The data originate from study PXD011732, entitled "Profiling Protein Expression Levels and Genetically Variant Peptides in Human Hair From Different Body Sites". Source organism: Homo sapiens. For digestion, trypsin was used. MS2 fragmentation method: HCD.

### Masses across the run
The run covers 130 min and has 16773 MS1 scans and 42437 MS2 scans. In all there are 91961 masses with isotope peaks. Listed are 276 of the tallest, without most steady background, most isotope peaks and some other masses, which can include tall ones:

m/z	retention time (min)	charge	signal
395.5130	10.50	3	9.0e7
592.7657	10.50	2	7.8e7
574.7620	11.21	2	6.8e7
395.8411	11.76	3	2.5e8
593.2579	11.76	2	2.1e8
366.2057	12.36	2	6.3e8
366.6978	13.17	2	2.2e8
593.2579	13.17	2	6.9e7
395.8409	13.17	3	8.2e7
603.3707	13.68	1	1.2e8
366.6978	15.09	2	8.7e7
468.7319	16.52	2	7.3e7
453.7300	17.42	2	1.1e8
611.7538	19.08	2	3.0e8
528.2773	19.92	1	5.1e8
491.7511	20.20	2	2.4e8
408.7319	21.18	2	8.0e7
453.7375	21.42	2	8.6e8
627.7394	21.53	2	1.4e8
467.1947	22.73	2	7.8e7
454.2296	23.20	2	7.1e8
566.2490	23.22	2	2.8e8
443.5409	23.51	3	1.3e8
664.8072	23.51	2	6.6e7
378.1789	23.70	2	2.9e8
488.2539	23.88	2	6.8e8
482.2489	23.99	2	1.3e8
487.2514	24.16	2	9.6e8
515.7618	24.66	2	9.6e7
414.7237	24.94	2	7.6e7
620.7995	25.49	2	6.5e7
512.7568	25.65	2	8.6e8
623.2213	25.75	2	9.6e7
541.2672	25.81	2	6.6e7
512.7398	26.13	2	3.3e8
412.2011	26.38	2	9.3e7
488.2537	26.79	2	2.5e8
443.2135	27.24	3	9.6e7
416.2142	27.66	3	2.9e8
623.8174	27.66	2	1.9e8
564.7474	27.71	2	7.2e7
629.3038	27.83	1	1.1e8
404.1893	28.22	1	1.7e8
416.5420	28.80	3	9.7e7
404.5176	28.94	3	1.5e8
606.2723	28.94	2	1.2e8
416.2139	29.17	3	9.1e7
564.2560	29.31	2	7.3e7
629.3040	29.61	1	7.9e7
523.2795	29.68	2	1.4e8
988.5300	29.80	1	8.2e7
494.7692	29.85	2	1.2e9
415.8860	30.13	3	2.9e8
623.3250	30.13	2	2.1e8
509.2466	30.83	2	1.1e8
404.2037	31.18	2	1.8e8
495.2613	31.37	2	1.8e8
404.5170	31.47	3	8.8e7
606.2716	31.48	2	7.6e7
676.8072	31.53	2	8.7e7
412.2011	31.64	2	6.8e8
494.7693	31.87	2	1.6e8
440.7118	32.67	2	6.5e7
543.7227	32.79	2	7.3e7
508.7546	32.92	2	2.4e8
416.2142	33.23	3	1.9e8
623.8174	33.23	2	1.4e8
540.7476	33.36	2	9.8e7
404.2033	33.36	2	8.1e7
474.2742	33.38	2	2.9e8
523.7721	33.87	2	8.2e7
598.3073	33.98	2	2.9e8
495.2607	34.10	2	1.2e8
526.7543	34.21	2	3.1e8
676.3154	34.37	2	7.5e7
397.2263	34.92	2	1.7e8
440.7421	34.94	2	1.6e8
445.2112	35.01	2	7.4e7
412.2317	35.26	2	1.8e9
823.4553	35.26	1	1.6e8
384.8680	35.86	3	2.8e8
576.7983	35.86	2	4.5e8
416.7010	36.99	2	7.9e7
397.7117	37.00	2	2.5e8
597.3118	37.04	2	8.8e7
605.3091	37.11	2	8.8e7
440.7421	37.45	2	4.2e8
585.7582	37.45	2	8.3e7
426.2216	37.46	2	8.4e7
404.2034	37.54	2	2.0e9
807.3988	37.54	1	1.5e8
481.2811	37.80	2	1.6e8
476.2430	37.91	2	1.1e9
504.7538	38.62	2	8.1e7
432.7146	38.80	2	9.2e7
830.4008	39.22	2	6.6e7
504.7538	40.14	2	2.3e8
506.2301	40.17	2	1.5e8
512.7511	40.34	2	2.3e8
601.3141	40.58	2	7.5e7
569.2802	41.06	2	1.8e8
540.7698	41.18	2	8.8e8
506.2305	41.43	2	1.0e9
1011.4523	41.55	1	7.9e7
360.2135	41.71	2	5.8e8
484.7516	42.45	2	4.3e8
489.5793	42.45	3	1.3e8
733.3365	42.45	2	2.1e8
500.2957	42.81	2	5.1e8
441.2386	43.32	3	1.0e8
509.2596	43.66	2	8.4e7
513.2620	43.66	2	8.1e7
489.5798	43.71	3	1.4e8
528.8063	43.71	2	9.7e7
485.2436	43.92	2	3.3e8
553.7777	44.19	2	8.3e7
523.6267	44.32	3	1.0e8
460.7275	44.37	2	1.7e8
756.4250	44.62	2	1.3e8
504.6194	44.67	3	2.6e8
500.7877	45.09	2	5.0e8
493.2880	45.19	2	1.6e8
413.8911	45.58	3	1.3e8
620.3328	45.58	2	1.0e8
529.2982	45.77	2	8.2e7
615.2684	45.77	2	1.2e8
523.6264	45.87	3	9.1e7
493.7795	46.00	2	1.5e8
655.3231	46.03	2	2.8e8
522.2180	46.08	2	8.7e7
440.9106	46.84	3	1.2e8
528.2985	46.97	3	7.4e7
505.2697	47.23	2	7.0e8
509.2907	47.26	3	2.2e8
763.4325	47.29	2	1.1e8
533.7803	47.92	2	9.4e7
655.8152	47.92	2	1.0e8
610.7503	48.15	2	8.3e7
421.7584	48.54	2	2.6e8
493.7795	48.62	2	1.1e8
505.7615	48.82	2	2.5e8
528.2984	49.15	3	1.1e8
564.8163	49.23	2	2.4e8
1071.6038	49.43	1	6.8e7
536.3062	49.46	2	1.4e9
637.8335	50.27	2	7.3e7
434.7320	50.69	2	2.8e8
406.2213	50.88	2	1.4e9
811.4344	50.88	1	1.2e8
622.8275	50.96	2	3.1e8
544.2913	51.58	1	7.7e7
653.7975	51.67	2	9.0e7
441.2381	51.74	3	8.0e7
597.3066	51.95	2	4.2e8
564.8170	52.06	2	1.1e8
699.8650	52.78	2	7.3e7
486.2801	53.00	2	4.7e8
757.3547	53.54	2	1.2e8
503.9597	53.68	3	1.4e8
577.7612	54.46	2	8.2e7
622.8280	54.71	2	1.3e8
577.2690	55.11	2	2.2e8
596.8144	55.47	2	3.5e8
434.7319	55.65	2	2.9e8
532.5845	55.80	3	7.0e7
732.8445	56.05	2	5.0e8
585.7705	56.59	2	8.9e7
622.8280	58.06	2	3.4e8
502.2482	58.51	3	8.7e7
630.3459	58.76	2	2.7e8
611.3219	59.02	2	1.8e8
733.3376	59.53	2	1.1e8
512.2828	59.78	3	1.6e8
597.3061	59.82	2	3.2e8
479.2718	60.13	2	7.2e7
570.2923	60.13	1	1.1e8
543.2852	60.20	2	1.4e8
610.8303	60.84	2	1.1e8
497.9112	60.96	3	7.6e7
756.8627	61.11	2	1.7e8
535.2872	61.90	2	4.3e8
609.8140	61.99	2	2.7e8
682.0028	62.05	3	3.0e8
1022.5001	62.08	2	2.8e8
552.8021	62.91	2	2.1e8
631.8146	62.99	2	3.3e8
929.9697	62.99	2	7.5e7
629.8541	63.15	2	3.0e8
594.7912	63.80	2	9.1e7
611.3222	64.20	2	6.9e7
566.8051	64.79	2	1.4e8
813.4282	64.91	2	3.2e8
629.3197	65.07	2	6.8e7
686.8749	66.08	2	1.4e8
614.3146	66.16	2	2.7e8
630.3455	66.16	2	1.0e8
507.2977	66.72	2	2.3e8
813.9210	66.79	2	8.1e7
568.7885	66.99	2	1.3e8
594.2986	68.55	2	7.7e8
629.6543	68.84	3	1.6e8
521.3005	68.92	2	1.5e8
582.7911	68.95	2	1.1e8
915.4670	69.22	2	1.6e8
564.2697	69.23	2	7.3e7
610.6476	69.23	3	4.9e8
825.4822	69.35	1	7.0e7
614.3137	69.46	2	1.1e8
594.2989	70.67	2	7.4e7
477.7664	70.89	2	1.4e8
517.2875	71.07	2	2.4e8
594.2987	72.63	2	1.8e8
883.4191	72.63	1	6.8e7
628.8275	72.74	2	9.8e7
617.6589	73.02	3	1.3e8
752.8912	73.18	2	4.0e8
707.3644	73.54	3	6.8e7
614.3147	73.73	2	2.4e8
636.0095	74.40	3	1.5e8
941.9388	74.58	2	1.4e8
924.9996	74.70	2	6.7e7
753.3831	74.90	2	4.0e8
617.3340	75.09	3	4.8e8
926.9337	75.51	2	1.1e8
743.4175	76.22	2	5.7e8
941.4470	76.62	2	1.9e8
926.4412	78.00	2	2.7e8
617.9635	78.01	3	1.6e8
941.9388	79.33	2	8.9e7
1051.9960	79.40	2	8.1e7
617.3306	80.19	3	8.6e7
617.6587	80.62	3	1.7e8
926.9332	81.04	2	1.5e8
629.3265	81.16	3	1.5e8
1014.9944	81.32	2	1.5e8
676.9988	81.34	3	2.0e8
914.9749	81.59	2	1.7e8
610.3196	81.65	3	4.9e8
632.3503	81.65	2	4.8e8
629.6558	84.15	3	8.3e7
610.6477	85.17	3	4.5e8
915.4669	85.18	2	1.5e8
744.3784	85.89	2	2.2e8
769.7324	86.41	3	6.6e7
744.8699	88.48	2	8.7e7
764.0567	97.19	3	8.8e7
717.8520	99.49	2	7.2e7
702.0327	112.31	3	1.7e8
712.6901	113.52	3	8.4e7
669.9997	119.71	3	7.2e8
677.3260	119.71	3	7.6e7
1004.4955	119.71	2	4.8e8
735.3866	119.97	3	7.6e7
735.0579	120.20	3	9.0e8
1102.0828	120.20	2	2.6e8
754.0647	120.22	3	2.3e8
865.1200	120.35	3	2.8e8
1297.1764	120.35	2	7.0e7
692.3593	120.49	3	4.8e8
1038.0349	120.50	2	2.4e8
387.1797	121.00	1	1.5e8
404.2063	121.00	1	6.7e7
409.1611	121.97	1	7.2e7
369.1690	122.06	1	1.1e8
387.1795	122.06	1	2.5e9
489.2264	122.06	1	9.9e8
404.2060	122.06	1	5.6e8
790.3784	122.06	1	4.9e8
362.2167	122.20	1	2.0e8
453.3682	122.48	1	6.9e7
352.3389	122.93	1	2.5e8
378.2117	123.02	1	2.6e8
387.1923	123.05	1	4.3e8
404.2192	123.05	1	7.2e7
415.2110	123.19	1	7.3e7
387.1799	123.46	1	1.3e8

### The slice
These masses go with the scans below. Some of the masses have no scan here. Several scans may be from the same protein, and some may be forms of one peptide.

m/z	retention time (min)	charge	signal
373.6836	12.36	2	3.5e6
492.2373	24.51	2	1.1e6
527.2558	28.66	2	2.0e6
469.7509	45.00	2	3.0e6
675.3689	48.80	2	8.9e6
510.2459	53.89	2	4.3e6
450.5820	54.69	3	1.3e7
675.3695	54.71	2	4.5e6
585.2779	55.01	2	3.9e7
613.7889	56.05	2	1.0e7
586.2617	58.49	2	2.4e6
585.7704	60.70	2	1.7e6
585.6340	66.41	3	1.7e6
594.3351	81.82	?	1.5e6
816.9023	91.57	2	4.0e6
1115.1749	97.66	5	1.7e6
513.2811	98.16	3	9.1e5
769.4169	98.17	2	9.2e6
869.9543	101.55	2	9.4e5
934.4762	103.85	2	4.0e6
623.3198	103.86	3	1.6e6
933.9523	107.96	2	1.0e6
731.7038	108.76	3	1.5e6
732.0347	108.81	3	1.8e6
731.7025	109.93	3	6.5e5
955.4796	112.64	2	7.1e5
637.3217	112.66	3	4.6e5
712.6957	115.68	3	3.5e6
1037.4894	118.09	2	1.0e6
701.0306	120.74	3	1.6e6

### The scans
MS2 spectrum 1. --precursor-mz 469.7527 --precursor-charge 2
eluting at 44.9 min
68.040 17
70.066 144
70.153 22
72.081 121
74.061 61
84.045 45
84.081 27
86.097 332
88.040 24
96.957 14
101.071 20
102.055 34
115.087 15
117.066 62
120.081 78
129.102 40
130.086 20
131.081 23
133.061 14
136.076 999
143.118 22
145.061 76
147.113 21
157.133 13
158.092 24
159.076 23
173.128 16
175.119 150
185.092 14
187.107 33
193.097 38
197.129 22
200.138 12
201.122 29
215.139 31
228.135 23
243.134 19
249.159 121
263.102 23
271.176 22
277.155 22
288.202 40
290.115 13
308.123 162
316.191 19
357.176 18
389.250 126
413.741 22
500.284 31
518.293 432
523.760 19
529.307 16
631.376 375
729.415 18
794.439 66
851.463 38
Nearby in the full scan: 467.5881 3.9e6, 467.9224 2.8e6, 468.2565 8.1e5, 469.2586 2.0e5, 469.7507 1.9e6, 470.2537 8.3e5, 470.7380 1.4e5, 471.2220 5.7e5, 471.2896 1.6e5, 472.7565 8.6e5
Identified fragments:
175.119,y1 +R
288.202,y2 +L
389.250,y3 +T
518.293,y4 +E
631.376,y5 +I
316.191,y5++
794.439,y6 +Y
851.463,y7 +G
145.061,b2 +SG
308.123,b3 +Y
158.092,y1-NH3
271.176,y2-NH3
500.284,y4-H2O
290.115,b3-H2O
117.066,a2
197.129,int(TL-H2O)
215.139,int(TL)
243.134,int(IE)
249.159,int(YI-CO)
277.155,int(YI)
74.061,immonium T
84.045,immonium E-H2O
86.097,immonium L/I
102.055,immonium E
136.076,immonium Y
Best hit: SGYIETLR
Probability correct: 0.99

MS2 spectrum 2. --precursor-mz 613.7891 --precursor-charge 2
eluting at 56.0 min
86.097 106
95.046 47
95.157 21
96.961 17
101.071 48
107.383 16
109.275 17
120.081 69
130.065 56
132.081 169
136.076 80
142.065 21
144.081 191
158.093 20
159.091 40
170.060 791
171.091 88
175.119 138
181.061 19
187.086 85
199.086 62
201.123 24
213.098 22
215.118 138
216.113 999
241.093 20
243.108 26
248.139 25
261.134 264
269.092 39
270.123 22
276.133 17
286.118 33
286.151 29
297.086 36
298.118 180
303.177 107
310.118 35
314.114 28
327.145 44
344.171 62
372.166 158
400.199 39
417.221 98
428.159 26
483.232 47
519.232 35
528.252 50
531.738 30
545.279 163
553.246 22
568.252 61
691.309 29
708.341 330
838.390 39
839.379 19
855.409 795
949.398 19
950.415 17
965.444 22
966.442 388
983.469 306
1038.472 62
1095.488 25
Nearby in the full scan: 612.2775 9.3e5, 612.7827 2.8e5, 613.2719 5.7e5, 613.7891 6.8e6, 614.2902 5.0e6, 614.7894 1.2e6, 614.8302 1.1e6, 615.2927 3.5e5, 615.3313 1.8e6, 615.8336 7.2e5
Identified fragments:
175.119,y1 +R
303.177,y2 +Q
417.221,y3 +N
545.279,y4 +Q
708.341,y5 +Y
855.409,y6 +F
983.469,y7 +Q
372.166,b2 +[+57.0215]-WQ
519.232,b3 +F
158.093,y1-NH3
286.151,y2-NH3
528.252,y4-NH3
691.309,y5-NH3
838.390,y6-NH3
966.442,y7-NH3
216.113,a1
344.171,a2
243.108,int(QN)
248.139,int(QF-CO)
276.133,int(QF)
101.071,immonium Q
120.081,immonium F
136.076,immonium Y
159.091,immonium W
Best hit: [+57.0215]-WQFYQNQR
Probability correct: 0.90

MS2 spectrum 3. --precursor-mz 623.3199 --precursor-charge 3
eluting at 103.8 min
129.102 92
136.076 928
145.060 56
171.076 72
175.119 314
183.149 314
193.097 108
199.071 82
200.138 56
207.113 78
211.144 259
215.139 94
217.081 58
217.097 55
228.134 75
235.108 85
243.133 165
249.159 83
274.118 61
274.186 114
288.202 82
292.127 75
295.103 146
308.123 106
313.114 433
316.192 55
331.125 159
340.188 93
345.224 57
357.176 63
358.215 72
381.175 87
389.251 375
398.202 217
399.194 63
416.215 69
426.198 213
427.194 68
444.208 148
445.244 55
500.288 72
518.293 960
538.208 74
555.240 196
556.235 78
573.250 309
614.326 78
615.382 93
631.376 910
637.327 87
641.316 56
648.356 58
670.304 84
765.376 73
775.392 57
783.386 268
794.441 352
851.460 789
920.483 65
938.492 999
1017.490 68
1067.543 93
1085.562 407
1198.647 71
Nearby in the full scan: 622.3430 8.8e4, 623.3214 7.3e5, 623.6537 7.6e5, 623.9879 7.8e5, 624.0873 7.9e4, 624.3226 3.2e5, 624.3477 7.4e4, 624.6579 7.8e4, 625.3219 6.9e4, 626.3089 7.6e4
Relative to scan 1, the neutral mass is about 929.45 Da heavier. Shared peaks include that scan's y1, y2, y3, y4, y5, y5++, y6 and y7.
Identified fragments:
175.119,y1 +R
288.202,y2 +L
389.251,y3 +T
518.293,y4 +E
631.376,y5 +I
316.192,y5++
794.441,y6 +Y
851.460,y7 +G
938.492,y8 +S
1085.562,y9 +F
1198.647,y10 +L
648.356,y11++ +P
217.081,b2 +ES
331.125,b3 +N
444.208,b4 +L
573.250,b5 +E
670.304,b6 +P
783.386,b7 +L
1017.490,b9 +FS
920.483,y8-H2O
1067.543,y9-H2O
199.071,b2-H2O
313.114,b3-H2O
426.198,b4-H2O
555.240,b5-H2O
765.376,b7-H2O
416.215,a4
145.060,int(SG)
183.149,int(PL-CO)
200.138,int(NL-CO)
207.113,int(FS-CO)
211.144,int(PL)
215.139,int(TL)
217.097,int(FS-H2O)
228.134,int(NL)
235.108,int(FS)
243.133,int(LE)
274.118,int(FSG-H2O)
292.127,int(FSG)
308.123,int(SGY)
340.188,int(LEP)
357.176,int(NLE)
358.215,int(PLF)
445.244,int(PLFS)
136.076,immonium Y
Best hit: ESNLEPLFSGYIETLR
Probability correct: 0.99

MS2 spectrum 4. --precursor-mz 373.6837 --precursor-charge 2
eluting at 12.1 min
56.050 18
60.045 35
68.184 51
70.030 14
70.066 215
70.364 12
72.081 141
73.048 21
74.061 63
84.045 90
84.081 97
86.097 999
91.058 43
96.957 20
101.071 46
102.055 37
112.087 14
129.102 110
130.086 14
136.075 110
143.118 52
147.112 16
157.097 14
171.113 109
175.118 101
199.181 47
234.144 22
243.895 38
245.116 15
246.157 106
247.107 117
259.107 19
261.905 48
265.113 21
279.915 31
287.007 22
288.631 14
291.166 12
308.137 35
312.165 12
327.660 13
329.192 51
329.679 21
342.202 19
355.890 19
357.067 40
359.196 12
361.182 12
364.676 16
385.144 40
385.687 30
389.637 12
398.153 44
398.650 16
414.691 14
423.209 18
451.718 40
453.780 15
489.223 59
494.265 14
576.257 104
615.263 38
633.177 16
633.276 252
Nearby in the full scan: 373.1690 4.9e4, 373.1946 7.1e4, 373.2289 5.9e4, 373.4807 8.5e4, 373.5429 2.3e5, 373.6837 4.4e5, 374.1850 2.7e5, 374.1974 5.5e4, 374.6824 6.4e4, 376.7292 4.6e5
Identified fragments:
175.118,y1 +R
329.192,y3 +GP
489.223,y4 +C[+57.0215]
245.116,y4++
576.257,y5 +S
288.631,y5++
633.276,y6 +G
171.113,b2 +LG
312.165,y3-NH3
615.263,y6-H2O
308.137,y6-H2O++
143.118,a2
364.676,precursor-H2O++
60.045,immonium S
70.066,immonium P
86.097,immonium L/I
112.087,immonium R-NH3
Best hit: LGSC[+57.0215]GPR
Probability correct: 0.98

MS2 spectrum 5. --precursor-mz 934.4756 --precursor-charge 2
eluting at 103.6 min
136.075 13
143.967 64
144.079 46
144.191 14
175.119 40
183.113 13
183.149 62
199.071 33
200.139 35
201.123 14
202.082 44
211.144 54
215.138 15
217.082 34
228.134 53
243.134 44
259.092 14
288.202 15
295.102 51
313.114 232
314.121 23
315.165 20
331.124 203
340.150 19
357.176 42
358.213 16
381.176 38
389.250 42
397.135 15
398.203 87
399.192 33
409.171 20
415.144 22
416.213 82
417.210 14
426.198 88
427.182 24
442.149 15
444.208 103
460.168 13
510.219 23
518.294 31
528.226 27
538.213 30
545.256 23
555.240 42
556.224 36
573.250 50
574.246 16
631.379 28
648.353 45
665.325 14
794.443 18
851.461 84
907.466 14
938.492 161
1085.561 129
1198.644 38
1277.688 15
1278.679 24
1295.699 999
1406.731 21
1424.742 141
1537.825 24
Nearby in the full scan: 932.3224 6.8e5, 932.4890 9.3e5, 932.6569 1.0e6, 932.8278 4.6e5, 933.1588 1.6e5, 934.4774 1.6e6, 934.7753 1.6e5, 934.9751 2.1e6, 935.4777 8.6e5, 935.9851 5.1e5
Same neutral mass as scan 3, at another charge and at about the same time. The peaks in common include scan 3's y4, y5, y6, y7, y8, y9, y10 and y11++.
Identified fragments:
175.119,y1 +R
288.202,y2 +L
389.250,y3 +T
518.294,y4 +E
631.379,y5 +I
794.443,y6 +Y
851.461,y7 +G
938.492,y8 +S
1085.561,y9 +F
1198.644,y10 +L
1295.699,y11 +P
648.353,y11++
1424.742,y12 +E
1537.825,y13 +L
217.082,b2 +ES
331.124,b3 +N
444.208,b4 +L
573.250,b5 +E
1277.688,y11-H2O
1278.679,y11-NH3
1406.731,y12-H2O
199.071,b2-H2O
313.114,b3-H2O
426.198,b4-H2O
427.182,b4-NH3
555.240,b5-H2O
556.224,b5-NH3
416.213,a4
545.256,a5
183.149,int(PL-CO)
200.139,int(NL-CO)
202.082,int(SN)
211.144,int(PL)
215.138,int(TL)
228.134,int(NL)
243.134,int(LE)
315.165,int(SNL)
357.176,int(NLE)
358.213,int(PLF)
665.325,int(PLFSGY)
136.075,immonium Y
Best hit: ESNLEPLFSGYIETLR
Probability correct: 0.99

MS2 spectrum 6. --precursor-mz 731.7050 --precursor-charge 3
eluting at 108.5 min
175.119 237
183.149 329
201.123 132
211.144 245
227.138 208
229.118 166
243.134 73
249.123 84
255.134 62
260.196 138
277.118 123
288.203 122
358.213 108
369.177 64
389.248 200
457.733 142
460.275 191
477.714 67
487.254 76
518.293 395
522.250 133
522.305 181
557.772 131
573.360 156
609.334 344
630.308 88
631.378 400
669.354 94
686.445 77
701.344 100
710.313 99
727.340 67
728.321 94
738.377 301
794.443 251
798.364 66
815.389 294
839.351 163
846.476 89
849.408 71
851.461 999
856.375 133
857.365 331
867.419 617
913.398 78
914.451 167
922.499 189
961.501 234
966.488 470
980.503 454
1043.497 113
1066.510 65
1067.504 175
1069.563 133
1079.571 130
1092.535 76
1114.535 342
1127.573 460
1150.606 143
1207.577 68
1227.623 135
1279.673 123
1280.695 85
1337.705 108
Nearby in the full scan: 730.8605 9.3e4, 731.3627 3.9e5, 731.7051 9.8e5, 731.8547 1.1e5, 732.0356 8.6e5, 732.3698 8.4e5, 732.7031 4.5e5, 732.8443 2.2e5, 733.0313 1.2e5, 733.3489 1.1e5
Identified fragments:
175.119,y1 +R
288.203,y2 +L
522.305,y4 +SF
609.334,y5 +S
738.377,y6 +E
867.419,y7 +E
966.488,y8 +V
1079.571,y9 +L
1150.606,y10 +A
630.308,b5
701.344,b6 +A
815.389,b7 +N
914.451,b8 +V
457.733,b8++
1043.497,b9 +E
522.250,b9++
1114.535,b10 +A
557.772,b10++
1227.623,b11 +L
849.408,y7-H2O
798.364,b7-NH3
Best hit: K[+57.0215]SDLEANVEALVEESSFLR
Probability correct: 0.20
Other possibilities: KSD[+57.0215]LEANVEALVEESSFLR 0.20; KSDLE[+57.0215]ANVEALVEESSFLR 0.20; [+57.0215]-KSDLEANVEALVEESSFLR 0.10; none of these 0.30
Same sequence; the site is what is uncertain.

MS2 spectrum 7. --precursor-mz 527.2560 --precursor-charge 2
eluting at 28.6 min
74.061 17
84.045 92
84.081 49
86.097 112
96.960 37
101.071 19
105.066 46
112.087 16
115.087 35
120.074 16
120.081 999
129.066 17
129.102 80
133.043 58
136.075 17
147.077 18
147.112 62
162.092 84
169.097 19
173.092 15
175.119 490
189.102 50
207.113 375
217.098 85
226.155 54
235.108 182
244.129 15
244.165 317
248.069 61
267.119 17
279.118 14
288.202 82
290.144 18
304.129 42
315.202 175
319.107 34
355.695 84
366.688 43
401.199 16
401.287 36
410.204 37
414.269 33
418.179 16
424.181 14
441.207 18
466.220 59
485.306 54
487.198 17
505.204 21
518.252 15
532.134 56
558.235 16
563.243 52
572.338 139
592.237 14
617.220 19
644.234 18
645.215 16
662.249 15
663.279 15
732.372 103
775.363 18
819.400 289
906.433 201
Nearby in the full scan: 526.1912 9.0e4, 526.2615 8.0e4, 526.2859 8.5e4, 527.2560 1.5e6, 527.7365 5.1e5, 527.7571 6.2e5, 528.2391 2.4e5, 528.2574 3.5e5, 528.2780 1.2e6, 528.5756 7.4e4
Identified fragments:
147.112,y1 +K
244.165,y2 +P
315.202,y3 +A
414.269,y4 +V
485.306,y5 +A
572.338,y6 +S
732.372,y7 +C[+57.0215]
366.688,y7++
819.400,y8 +S
410.204,y8++
906.433,y9 +S
235.108,b2 +FS
129.102,y1-H2O
226.155,y2-H2O
401.199,y8-H2O++
217.098,b2-H2O
304.129,b3-H2O
207.113,a2
518.252,precursor-H2O++
169.097,int(AP)
248.069,int(SC[+57.0215])
319.107,int(C[+57.0215]SA)
84.081,immonium K-NH3
120.081,immonium F
133.043,immonium C(cam)
Best hit: FSSC[+57.0215]SAVAPK
Probability correct: 0.99

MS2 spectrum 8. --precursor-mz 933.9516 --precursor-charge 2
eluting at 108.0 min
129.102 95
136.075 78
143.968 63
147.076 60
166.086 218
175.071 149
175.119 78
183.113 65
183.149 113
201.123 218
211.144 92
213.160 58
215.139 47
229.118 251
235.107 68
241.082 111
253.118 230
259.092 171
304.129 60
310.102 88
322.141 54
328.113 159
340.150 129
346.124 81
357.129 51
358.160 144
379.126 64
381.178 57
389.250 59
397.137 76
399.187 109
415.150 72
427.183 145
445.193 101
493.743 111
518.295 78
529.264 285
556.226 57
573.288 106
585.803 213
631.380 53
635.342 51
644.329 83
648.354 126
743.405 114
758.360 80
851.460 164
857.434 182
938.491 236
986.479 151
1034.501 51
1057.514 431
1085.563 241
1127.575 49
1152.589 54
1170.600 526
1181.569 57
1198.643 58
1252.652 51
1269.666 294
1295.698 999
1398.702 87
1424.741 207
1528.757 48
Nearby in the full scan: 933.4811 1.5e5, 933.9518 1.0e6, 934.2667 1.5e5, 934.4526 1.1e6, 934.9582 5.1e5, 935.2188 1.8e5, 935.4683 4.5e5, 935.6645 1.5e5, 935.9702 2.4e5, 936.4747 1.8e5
Identified fragments:
166.086,y1 +F
253.118,y2 +S
340.150,y3 +S
573.288,b5
644.329,b6 +A
758.360,b7 +N
857.434,b8 +V
986.479,b9 +E
493.743,b9++
1057.514,b10 +A
529.264,b10++
1170.600,b11 +L
585.803,b11++
1269.666,b12 +V
635.342,b12++
1398.702,b13 +E
235.107,y2-H2O
322.141,y3-H2O
1152.589,b11-H2O
1252.652,b12-NH3
328.113,int(EES-H2O)
346.124,int(EES)
358.160,int(DLE)
445.193,int(SDLE)
Best hit: KSDLEANVEALVEESSF
Probability correct: 0.99

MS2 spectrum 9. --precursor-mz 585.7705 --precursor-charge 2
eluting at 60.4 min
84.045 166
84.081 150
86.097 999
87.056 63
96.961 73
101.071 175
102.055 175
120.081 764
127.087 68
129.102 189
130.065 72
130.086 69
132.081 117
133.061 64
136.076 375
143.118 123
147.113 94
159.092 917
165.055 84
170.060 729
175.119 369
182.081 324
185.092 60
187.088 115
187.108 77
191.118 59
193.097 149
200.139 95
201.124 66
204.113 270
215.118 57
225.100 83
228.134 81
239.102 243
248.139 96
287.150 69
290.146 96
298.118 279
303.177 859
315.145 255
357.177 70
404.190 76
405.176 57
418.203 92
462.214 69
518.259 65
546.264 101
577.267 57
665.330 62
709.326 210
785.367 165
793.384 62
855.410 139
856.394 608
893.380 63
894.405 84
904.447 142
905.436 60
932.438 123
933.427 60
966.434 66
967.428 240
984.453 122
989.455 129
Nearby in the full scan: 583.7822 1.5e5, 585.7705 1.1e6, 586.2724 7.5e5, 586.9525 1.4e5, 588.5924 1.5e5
Identified fragments:
175.119,y1 +R
303.177,y2 +Q
418.203,y3 +N[+0.9840]
546.264,y4 +Q
709.326,y5 +Y
856.394,y6 +F
984.453,y7 +Q
315.145,b2 +WQ
462.214,b3 +F
967.428,y7-NH3
298.118,b2-NH3
287.150,a2
84.045,immonium Q-NH3
101.071,immonium Q
120.081,immonium F
136.076,immonium Y
159.092,immonium W
Best hit: WQFYQN[+0.9840]QR
Probability correct: 0.95

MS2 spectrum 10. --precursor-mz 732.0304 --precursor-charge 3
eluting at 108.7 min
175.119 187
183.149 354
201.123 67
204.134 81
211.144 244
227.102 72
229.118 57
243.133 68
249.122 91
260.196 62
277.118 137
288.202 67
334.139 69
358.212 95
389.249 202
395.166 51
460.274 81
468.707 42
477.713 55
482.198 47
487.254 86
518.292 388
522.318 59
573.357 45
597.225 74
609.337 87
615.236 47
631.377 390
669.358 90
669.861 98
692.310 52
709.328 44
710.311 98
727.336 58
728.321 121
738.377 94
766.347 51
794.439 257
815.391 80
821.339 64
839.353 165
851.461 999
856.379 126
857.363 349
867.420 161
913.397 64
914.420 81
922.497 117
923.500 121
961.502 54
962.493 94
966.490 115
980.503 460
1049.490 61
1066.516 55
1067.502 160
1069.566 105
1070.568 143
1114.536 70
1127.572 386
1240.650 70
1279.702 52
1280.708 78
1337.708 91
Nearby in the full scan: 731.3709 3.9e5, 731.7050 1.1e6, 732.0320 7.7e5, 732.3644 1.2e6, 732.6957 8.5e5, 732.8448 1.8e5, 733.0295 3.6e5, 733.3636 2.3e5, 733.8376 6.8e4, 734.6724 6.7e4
Identified fragments:
175.119,y1 +R
288.202,y2 +L
609.337,y5 +SSF
738.377,y6 +E
867.420,y7 +E
966.490,y8 +V
Best hit: K[+58.0055]SDLEANVEALVEESSFLR
Probability correct: 0.35
Other possibilities: none of these 0.65

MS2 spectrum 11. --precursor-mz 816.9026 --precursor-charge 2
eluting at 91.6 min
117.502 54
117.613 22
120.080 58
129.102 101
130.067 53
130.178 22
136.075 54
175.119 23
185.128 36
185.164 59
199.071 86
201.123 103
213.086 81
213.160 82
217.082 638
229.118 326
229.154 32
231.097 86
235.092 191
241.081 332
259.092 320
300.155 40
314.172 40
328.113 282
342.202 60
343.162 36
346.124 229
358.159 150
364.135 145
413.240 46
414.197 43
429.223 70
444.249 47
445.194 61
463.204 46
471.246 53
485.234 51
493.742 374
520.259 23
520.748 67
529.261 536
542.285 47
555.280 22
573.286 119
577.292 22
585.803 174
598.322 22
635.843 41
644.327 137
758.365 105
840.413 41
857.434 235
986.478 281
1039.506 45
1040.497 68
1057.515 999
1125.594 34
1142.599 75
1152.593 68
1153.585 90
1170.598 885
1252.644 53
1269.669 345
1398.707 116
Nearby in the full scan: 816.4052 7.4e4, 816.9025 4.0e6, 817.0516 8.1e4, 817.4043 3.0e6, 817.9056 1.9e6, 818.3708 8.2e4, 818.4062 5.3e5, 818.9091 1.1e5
Against scan 8, the neutral mass is about 234.10 Da lighter. The peaks in common include scan 8's b9, b9++, b10, b10++, b11, b11++, b12 and b13.
Identified fragments:
235.092,y2 +ES
364.135,y3 +E
463.204,y4 +V
444.249,b4
573.286,b5 +E
644.327,b6 +A
758.365,b7 +N
857.434,b8 +V
429.223,b8++
986.478,b9 +E
493.742,b9++
1057.515,b10 +A
529.261,b10++
1170.598,b11 +L
585.803,b11++
1269.669,b12 +V
1398.707,b13 +E
217.082,y2-H2O
346.124,y3-H2O
445.194,y4-H2O
555.280,b5-H2O
840.413,b8-NH3
485.234,b9-NH3++
1039.506,b10-H2O
1040.497,b10-NH3
520.259,b10-H2O++
520.748,b10-NH3++
1152.593,b11-H2O
577.292,b11-NH3++
1252.644,b12-NH3
1142.599,a11
185.128,int(AL)
185.164,int(LV-CO)
201.123,int(DL-CO)
213.160,int(LV)
229.118,int(DL)
231.097,int(EE-CO)
241.081,int(EE-H2O)
259.092,int(EE)
300.155,int(VEA)
314.172,int(LEA)
342.202,int(LVE)
343.162,int(NVE)
358.159,int(DLE)
413.240,int(VEAL)
414.197,int(EANV)
471.246,int(LVEE)
Best hit: KSDLEANVEALVEES
Probability correct: 0.99

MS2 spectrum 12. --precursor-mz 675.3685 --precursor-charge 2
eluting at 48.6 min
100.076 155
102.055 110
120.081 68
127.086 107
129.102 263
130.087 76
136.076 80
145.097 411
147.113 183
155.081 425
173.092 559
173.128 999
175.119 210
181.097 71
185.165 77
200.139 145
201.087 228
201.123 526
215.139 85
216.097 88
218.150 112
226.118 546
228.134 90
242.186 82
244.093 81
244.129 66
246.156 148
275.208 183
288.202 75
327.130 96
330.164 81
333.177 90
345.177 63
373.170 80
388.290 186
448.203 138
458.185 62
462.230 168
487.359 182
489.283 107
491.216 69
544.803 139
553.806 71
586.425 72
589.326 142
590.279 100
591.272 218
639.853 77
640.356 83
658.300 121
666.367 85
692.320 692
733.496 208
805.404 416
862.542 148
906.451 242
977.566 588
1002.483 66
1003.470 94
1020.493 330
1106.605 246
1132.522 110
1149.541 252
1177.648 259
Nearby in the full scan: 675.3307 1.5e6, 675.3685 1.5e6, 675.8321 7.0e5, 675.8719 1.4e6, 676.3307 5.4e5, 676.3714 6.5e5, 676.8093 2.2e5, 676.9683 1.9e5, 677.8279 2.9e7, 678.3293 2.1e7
Identified fragments: no assignments
Best hit: not identified

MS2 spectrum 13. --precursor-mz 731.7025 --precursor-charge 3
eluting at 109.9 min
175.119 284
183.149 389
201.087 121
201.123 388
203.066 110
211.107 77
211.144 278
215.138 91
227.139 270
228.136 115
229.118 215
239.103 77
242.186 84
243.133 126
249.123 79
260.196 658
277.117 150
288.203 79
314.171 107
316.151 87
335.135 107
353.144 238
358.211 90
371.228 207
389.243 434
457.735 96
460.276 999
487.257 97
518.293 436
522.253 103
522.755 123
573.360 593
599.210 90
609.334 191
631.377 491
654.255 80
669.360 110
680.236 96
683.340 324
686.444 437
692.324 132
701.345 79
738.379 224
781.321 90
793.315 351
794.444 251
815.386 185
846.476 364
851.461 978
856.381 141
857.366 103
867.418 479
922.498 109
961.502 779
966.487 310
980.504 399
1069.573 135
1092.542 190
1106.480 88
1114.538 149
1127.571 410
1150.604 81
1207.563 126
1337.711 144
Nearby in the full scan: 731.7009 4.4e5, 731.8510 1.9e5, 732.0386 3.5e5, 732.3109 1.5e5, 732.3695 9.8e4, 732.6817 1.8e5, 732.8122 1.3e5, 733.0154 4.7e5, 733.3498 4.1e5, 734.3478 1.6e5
Identified fragments:
175.119,y1 +R
288.203,y2 +L
609.334,y5 +SSF
738.379,y6 +E
867.418,y7 +E
966.487,y8 +V
1150.604,y10 +AL
701.345,b6
815.386,b7 +N
457.735,b8++ +V
522.253,b9++ +E
1114.538,b10 +A
683.340,b6-H2O
522.755,b9++ M+1
Best hit: [+57.0215]-KSDLEANVEALVEESSFLR
Probability correct: 0.35
Other possibilities: K[+57.0215]SDLEANVEALVEESSFLR 0.15; KSD[+57.0215]LEANVEALVEESSFLR 0.10; KSDLE[+57.0215]ANVEALVEESSFLR 0.10; none of these 0.30
Same sequence; the site is what is uncertain.

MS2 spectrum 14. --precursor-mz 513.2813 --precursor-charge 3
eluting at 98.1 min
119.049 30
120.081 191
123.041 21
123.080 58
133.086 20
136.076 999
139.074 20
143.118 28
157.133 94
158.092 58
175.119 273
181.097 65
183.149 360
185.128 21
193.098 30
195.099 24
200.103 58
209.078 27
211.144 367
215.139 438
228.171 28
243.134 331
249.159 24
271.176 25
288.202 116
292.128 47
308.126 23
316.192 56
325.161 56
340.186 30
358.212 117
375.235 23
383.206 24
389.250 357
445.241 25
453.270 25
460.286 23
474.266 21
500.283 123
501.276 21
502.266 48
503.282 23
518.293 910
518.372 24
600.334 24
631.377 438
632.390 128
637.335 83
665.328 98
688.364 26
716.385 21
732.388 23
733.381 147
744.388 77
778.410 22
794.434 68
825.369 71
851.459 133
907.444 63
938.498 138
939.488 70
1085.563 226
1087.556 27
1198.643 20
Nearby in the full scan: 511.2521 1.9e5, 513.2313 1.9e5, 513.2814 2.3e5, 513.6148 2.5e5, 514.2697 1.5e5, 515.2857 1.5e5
Against scan 5, this peptide measures about 330.11 Da lighter. The peaks in common include that scan's y3, y4, y5, y6, y7, y8, y9 and y10. Moved by the same mass: that scan's b5 to 243.134 (b2 here).
Identified fragments:
175.119,y1 +R
288.202,y2 +L
389.250,y3 +T
518.293,y4 +E
631.377,y5 +I
316.192,y5++
794.434,y6 +Y
851.459,y7 +G
938.498,y8 +S
1085.563,y9 +F
1198.643,y10 +L
243.134,b2 +LE
340.186,b3 +P
453.270,b4 +L
600.334,b5 +F
744.388,b7 +SG
907.444,b8 +Y
158.092,y1-NH3
271.176,y2-NH3
500.283,y4-H2O
215.139,a2
183.149,int(PL-CO)
211.144,int(PL)
292.128,int(FSG)
308.126,int(SGY)
358.212,int(PLF)
445.241,int(PLFS)
502.266,int(PLFSG)
665.328,int(PLFSGY)
120.081,immonium F
136.076,immonium Y
Best hit: LEPLFSGYIETLR
Probability correct: 0.99

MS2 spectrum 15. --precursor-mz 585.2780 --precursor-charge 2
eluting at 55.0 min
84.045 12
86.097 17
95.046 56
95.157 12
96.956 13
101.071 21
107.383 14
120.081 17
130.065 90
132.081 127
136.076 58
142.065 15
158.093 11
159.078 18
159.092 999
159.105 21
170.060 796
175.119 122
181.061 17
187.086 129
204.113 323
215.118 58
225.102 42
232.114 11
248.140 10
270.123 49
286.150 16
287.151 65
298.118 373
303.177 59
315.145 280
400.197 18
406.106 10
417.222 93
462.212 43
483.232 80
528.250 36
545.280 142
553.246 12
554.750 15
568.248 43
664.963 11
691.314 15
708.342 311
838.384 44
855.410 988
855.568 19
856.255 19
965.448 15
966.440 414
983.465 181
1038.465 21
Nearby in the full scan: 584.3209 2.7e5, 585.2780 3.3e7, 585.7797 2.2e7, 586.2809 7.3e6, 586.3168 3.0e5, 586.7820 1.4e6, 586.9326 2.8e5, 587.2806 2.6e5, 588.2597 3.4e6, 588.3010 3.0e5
Against scan 2, the neutral mass is about 57.02 Da lighter. Recurring here: scan 2's y1, y2, y3, y4, y5, y6 and y7. Moved by the same mass: scan 2's b2 to 315.145, b3 to 462.212.
Identified fragments:
175.119,y1 +R
303.177,y2 +Q
417.222,y3 +N
545.280,y4 +Q
708.342,y5 +Y
855.410,y6 +F
983.465,y7 +Q
315.145,b2 +WQ
462.212,b3 +F
158.093,y1-NH3
286.150,y2-NH3
400.197,y3-NH3
528.250,y4-NH3
691.314,y5-NH3
838.384,y6-NH3
966.440,y7-NH3
298.118,b2-NH3
287.151,a2
84.045,immonium Q-NH3
101.071,immonium Q
120.081,immonium F
136.076,immonium Y
159.092,immonium W
Best hit: WQFYQNQR
Probability correct: 0.99

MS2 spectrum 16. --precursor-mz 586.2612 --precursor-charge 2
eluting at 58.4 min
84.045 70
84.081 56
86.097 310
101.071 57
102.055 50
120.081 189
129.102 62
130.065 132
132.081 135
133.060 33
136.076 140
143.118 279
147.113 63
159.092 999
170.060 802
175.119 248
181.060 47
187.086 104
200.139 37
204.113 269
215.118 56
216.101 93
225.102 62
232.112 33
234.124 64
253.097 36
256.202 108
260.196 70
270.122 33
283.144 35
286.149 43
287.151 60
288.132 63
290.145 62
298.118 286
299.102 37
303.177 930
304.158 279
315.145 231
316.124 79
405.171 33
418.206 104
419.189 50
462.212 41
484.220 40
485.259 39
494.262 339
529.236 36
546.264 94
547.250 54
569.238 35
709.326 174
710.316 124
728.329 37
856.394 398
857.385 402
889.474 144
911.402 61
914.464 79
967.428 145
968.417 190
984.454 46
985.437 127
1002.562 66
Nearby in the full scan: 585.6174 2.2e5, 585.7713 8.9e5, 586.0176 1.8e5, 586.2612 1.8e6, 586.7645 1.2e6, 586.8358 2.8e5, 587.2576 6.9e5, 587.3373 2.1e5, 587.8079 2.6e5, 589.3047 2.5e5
Compared with scan 9, this peptide measures about 0.98 Da heavier. Recurring here: that scan's b2, b3, y1, y2 and y3. Moved by the same mass: that scan's y4 to 547.250, y5 to 710.316, y6 to 857.385, y7 to 985.437.
Identified fragments:
175.119,y1 +R
303.177,y2 +Q
418.206,y3 +N[+0.9840]
547.250,y4 +Q[+0.9840]
710.316,y5 +Y
857.385,y6 +F
985.437,y7 +Q
315.145,b2 +WQ
462.212,b3 +F
286.149,y2-NH3
529.236,y4-H2O
968.417,y7-NH3
298.118,b2-NH3
287.151,a2
84.045,immonium Q-NH3
101.071,immonium Q
120.081,immonium F
136.076,immonium Y
159.092,immonium W
Best hit: WQFYQ[+0.9840]N[+0.9840]QR
Probability correct: 0.85
Other possibilities: none of these 0.15

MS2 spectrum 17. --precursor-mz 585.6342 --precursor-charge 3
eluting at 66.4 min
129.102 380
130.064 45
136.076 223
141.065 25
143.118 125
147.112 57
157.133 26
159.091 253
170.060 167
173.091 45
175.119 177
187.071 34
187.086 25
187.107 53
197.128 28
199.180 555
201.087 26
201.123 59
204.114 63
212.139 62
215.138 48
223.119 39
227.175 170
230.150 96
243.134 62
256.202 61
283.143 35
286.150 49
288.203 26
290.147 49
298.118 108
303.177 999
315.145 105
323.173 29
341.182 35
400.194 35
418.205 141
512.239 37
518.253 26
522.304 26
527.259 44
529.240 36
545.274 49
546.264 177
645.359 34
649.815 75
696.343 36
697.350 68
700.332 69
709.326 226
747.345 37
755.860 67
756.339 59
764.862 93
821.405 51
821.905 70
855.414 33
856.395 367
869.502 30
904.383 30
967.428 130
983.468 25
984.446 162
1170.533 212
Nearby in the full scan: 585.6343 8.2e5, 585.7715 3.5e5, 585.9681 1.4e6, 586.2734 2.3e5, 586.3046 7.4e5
Against scan 16, the neutral mass is about 583.37 Da heavier. The peaks in common include that scan's y1, y2 and y3.
Identified fragments:
175.119,y1 +R
303.177,y2 +Q
418.205,y3 +N[+0.9840]
546.264,y4 +Q
709.326,y5 +Y
856.395,y6 +F
984.446,y7 +Q
1170.533,y8 +W
649.815,y9++ +K
764.862,y11++ +ET
821.405,y12++ +L
227.175,b2 +LL
286.150,y2-NH3
400.194,y3-H2O
529.240,y4-NH3
967.428,y7-NH3
755.860,y11-H2O++
199.180,a2
212.139,int(TK-H2O)
215.138,int(LE-CO)
230.150,int(TK)
243.134,int(LE)
315.145,int(WQ)
545.274,int(ETKW)
136.076,immonium Y
159.091,immonium W
821.905,y12++ M+1
Best hit: LLETKWQFYQN[+0.9840]QR
Probability correct: 0.99

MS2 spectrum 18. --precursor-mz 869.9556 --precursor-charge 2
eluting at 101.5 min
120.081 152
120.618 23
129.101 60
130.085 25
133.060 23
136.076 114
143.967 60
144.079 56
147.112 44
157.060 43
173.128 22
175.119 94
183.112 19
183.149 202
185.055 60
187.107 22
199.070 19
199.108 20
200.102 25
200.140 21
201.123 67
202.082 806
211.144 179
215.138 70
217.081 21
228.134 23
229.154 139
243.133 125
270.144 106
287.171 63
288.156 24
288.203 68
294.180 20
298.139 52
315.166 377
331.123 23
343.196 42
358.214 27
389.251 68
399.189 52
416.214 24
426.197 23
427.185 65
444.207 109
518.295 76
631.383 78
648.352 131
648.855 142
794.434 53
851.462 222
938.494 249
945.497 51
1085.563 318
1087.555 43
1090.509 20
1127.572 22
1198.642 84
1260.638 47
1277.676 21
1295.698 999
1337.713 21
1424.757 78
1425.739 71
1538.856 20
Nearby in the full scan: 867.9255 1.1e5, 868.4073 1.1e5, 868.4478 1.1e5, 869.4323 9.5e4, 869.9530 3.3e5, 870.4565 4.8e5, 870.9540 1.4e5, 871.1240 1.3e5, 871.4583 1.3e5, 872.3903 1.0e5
Relative to scan 5, the neutral mass is about 129.04 Da lighter. The peaks in common include that scan's y5, y6, y7, y8, y9, y10, y11 and y11++. Shifted by that mass: that scan's b3 to 202.082 (b2 here), b4 to 315.166 (b3 here), b5 to 444.207 (b4 here).
Identified fragments:
175.119,y1 +R
288.203,y2 +L
389.251,y3 +T
518.295,y4 +E
631.383,y5 +I
794.434,y6 +Y
851.462,y7 +G
938.494,y8 +S
1085.563,y9 +F
1198.642,y10 +L
1295.698,y11 +P
648.352,y11++
202.082,b2 +SN
315.166,b3 +L
444.207,b4 +E
1277.676,y11-H2O
185.055,b2-NH3
298.139,b3-NH3
426.197,b4-H2O
427.185,b4-NH3
1090.509,b10-H2O
287.171,a3
416.214,a4
183.149,int(PL-CO)
200.140,int(NL-CO)
211.144,int(PL)
215.138,int(TL)
228.134,int(NL)
243.133,int(LE)
358.214,int(PLF)
120.081,immonium F
136.076,immonium Y
648.855,y11++ M+1
Best hit: SNLEPLFSGYIETLR
Probability correct: 0.99

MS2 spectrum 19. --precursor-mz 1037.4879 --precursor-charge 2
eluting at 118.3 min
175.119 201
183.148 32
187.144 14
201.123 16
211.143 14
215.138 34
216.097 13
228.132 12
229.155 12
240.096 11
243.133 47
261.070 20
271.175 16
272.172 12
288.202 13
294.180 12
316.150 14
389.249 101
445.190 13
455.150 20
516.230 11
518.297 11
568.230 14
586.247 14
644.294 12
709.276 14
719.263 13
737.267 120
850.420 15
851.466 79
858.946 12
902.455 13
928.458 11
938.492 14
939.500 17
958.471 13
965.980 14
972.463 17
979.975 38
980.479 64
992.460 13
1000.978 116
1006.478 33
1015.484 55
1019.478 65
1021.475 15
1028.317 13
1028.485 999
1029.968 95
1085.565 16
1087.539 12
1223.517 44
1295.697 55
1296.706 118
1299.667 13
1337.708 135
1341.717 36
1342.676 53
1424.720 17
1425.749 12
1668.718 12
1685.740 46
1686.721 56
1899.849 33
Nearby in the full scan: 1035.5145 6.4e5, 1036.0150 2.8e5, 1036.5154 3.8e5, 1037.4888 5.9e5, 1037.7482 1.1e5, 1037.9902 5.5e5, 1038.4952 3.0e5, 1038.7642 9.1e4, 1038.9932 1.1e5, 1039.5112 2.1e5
Against scan 3, this peptide measures about 206.02 Da heavier. Recurring here: scan 3's y1, y2, y3, y4, y7, y8 and y9. Shifted by that mass: scan 3's b9 to 1223.517 (b11 here).
Identified fragments:
175.119,y1 +R
288.202,y2 +L
389.249,y3 +T
518.297,y4 +E
851.466,y7 +GYI
938.492,y8 +S
1085.565,y9 +F
1295.697,y11 +PL
1424.720,y12 +E
1223.517,b11
1685.740,b15
1899.849,b17 +TL
271.175,y2-NH3
1668.718,b15-NH3
1028.485,precursor-H2O++
183.148,int(PL-CO)
187.144,int(TL-CO)
211.143,int(PL)
215.138,int(TL)
228.132,int(NL)
243.133,int(LE)
Best hit: CCESNLEPLFSGYIETLR
Probability correct: 0.99

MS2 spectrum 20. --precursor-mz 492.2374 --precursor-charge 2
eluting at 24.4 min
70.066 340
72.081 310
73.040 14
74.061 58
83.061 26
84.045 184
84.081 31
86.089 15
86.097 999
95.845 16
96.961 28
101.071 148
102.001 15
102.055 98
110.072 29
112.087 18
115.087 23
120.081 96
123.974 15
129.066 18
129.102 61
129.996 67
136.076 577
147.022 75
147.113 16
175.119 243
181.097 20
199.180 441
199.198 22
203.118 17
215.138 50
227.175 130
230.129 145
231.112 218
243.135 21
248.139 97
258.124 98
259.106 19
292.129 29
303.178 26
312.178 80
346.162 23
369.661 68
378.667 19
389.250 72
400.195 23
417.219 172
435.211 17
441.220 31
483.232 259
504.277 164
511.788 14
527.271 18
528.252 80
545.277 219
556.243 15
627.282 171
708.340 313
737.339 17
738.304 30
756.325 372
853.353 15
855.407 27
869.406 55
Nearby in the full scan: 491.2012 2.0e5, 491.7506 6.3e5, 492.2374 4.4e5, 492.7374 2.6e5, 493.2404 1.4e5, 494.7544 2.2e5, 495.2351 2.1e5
Against scan 15, this peptide measures about 186.08 Da lighter. The peaks in common include that scan's y1, y2, y3, y4, y5 and y6.
Identified fragments:
175.119,y1 +R
303.178,y2 +Q
417.219,y3 +N
545.277,y4 +Q
708.340,y5 +Y
855.407,y6 +F
400.195,y3-NH3
528.252,y4-NH3
346.162,y5-NH3++
258.124,b2-H2O
259.106,b2-NH3
101.071,a1
248.139,a2
483.232,precursor-H2O++
84.045,immonium Q-NH3
112.087,immonium R-NH3
120.081,immonium F
136.076,immonium Y
Best hit: QFYQNQR
Probability correct: 0.99

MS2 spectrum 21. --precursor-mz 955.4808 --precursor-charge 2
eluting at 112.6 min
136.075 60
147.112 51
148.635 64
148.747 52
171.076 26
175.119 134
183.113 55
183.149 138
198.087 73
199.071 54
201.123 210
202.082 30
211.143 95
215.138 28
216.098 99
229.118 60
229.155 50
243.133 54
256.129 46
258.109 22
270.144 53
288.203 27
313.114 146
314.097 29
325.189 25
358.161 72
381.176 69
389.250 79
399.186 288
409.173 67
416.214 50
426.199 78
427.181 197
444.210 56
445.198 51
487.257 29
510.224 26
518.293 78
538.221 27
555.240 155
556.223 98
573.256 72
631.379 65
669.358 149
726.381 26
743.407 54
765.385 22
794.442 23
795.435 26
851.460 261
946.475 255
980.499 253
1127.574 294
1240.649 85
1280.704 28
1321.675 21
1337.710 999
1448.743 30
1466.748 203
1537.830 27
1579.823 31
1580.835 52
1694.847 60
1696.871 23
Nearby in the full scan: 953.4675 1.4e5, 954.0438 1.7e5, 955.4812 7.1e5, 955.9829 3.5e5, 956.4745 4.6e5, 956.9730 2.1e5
Identified fragments:
175.119,y1 +R
288.203,y2 +L
389.250,y3 +T
518.293,y4 +E
631.379,y5 +I
794.442,y6 +Y
851.460,y7 +G
980.499,y8 +E
1127.574,y9 +F
1240.649,y10 +L
1337.710,y11 +P
669.358,y11++
1466.748,y12 +E
1579.823,y13 +L
444.210,b4
573.256,b5 +E
1448.743,y12-H2O
199.071,b2-H2O
313.114,b3-H2O
314.097,b3-NH3
426.199,b4-H2O
427.181,b4-NH3
555.240,b5-H2O
556.223,b5-NH3
765.385,b7-H2O
416.214,a4
946.475,precursor-H2O++
183.149,int(PL-CO)
202.082,int(SN)
211.143,int(PL)
215.138,int(TL)
243.133,int(LE)
487.257,int(EPLF)
136.075,immonium Y
1580.835,y13 M+1
Best hit: ESNLEPLFEGYIETLR
Probability correct: 0.99

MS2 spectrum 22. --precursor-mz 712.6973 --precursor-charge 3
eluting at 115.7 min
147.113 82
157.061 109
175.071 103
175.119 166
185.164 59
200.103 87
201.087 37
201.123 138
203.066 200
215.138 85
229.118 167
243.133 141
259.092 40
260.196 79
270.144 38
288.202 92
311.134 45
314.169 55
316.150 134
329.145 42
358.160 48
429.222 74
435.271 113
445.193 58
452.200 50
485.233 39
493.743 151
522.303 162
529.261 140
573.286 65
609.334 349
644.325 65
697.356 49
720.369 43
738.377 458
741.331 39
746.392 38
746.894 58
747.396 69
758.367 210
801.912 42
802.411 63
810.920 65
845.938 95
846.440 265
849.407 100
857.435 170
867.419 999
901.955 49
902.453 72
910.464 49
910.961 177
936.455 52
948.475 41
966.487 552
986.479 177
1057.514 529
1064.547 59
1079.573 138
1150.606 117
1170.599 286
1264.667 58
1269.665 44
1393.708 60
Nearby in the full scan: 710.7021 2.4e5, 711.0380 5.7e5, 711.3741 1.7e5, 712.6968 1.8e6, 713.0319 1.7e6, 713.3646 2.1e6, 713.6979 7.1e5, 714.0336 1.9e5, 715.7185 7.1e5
Relative to scan 8, the neutral mass is about 269.18 Da heavier. Recurring here: scan 8's b7, b8, b9, b9++, b10, b10++, b11 and b12. Moved by the same mass: that scan's y1 to 435.271 (y3 here), y2 to 522.303 (y4 here), y3 to 609.334 (y5 here).
Identified fragments:
175.119,y1 +R
288.202,y2 +L
435.271,y3 +F
522.303,y4 +S
609.334,y5 +S
738.377,y6 +E
867.419,y7 +E
966.487,y8 +V
1079.573,y9 +L
1150.606,y10 +A
573.286,b5
644.325,b6 +A
758.367,b7 +N
857.435,b8 +V
429.222,b8++
986.479,b9 +E
493.743,b9++
1057.514,b10 +A
529.261,b10++
1170.599,b11 +L
1269.665,b12 +V
720.369,y6-H2O
849.407,y7-H2O
948.475,y8-H2O
485.233,b9-NH3++
157.061,int(SS-H2O)
175.071,int(SS)
201.087,int(EA)
201.123,int(DL-CO)
203.066,int(SD)
215.138,int(LE-CO)
229.118,int(DL)
243.133,int(LE)
259.092,int(EE)
314.169,int(LEA)
316.150,int(SDL)
358.160,int(DLE)
445.193,int(SDLE)
Best hit: KSDLEANVEALVEESSFLR
Probability correct: 0.99

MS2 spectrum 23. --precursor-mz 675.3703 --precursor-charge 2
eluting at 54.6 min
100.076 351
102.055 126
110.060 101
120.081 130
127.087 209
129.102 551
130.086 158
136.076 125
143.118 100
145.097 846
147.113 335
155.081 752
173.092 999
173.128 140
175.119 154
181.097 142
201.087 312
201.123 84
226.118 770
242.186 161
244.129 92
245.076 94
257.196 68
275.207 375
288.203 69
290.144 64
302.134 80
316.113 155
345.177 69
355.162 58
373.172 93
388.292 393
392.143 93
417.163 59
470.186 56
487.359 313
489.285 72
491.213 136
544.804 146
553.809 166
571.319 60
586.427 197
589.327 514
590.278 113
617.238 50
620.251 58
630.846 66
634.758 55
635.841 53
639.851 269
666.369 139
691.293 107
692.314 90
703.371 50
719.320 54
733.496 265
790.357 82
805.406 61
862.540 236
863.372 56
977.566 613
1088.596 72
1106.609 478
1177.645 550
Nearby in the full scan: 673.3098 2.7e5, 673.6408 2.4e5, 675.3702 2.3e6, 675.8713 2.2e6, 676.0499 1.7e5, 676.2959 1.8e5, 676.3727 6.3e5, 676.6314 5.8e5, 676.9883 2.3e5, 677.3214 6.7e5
Identified fragments:
147.113,y1 +K
275.207,y2 +K
388.292,y3 +L
487.359,y4 +V
586.427,y5 +V
733.496,y6 +F
862.540,y7 +E
977.566,y8 +N[+0.9840]
489.285,y8++
1106.609,y9 +E
553.809,y9++
1177.645,y10 +A
589.327,y10++
639.851,y11++ +T
173.092,b2 +AT
244.129,b3 +A
373.172,b4 +E
617.238,b6 +N[+0.9840]E
863.372,b8 +FV
129.102,y1-H2O
130.086,y1-NH3
257.196,y2-H2O
1088.596,y9-H2O
544.804,y9-H2O++
630.846,y11-H2O++
155.081,b2-H2O
226.118,b3-H2O
355.162,b4-H2O
470.186,b5-H2O
145.097,a2
345.177,a4
666.369,precursor-H2O++
201.087,int(AE)
242.186,int(LK)
245.076,int(EN[+0.9840])
302.134,int(TAE)
316.113,int(AEN[+0.9840])
392.143,int(N[+0.9840]EF)
417.163,int(TAEN[+0.9840])
491.213,int(N[+0.9840]EFV)
102.055,immonium E
120.081,immonium F
Best hit: ATAEN[+0.9840]EFVVLKK
Probability correct: 0.99

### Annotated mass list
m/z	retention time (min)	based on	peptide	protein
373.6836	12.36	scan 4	LGSC[+57.0215]GPR	KRT85 (or a close relative)
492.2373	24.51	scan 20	QFYQNQR	KRT85 (or a close relative)
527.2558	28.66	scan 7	FSSC[+57.0215]SAVAPK	KRT85 (or a close relative)
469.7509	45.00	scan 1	SGYIETLR	KRT85 (or a close relative)
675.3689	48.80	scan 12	unassigned	-
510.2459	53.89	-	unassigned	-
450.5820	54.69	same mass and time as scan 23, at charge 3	ATAEN[+0.9840]EFVVLKK	KRT85 (or a close relative)
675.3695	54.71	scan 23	ATAEN[+0.9840]EFVVLKK	KRT85 (or a close relative)
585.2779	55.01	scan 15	WQFYQNQR	KRT85 (or a close relative)
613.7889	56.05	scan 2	[+57.0215]-WQFYQNQR	KRT85 (or a close relative)
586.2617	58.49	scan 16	WQFYQ[+0.9840]N[+0.9840]QR	KRT85 (or a close relative)
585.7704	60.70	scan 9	WQFYQN[+0.9840]QR	KRT85 (or a close relative)
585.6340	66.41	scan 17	LLETKWQFYQN[+0.9840]QR	KRT85 (or a close relative)
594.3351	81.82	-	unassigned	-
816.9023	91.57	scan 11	KSDLEANVEALVEES	KRT85 (or a close relative)
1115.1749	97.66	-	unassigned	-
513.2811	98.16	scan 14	LEPLFSGYIETLR	KRT85 (or a close relative)
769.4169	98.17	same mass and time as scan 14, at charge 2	LEPLFSGYIETLR	KRT85 (or a close relative)
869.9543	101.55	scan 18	SNLEPLFSGYIETLR	KRT85 (or a close relative)
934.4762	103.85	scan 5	ESNLEPLFSGYIETLR	KRT85 (or a close relative)
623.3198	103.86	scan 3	ESNLEPLFSGYIETLR	KRT85 (or a close relative)
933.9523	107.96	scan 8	KSDLEANVEALVEESSF	KRT85 (or a close relative)
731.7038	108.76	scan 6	K[+57.0215]SDLEANVEALVEESSFLR (only a guess)	KRT85 (or a close relative), if the peptide is right
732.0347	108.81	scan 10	K[+58.0055]SDLEANVEALVEESSFLR (only a guess)	KRT85 (or a close relative), if the peptide is right
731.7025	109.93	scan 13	[+57.0215]-KSDLEANVEALVEESSFLR (only a guess)	KRT85 (or a close relative), if the peptide is right
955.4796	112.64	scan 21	ESNLEPLFEGYIETLR	-
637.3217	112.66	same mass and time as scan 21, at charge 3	ESNLEPLFEGYIETLR	-
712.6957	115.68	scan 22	KSDLEANVEALVEESSFLR	KRT85 (or a close relative)
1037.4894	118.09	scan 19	CCESNLEPLFSGYIETLR	KRT85 (or a close relative)
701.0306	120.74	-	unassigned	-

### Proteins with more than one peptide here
- Scans 1, 2, 3, 4, 5, 7, 8, 9, 11, 14, 15, 16, 17, 18, 19, 20, 22 and 23: 14 peptides of Keratin, type II cuticular Hb5 (KRT85, P78386). These scans cover residues 18-27, 59-65, 150-180, 219-230 and 239-257 of its 507 residues. Scans 6, 10 and 13 may belong here too.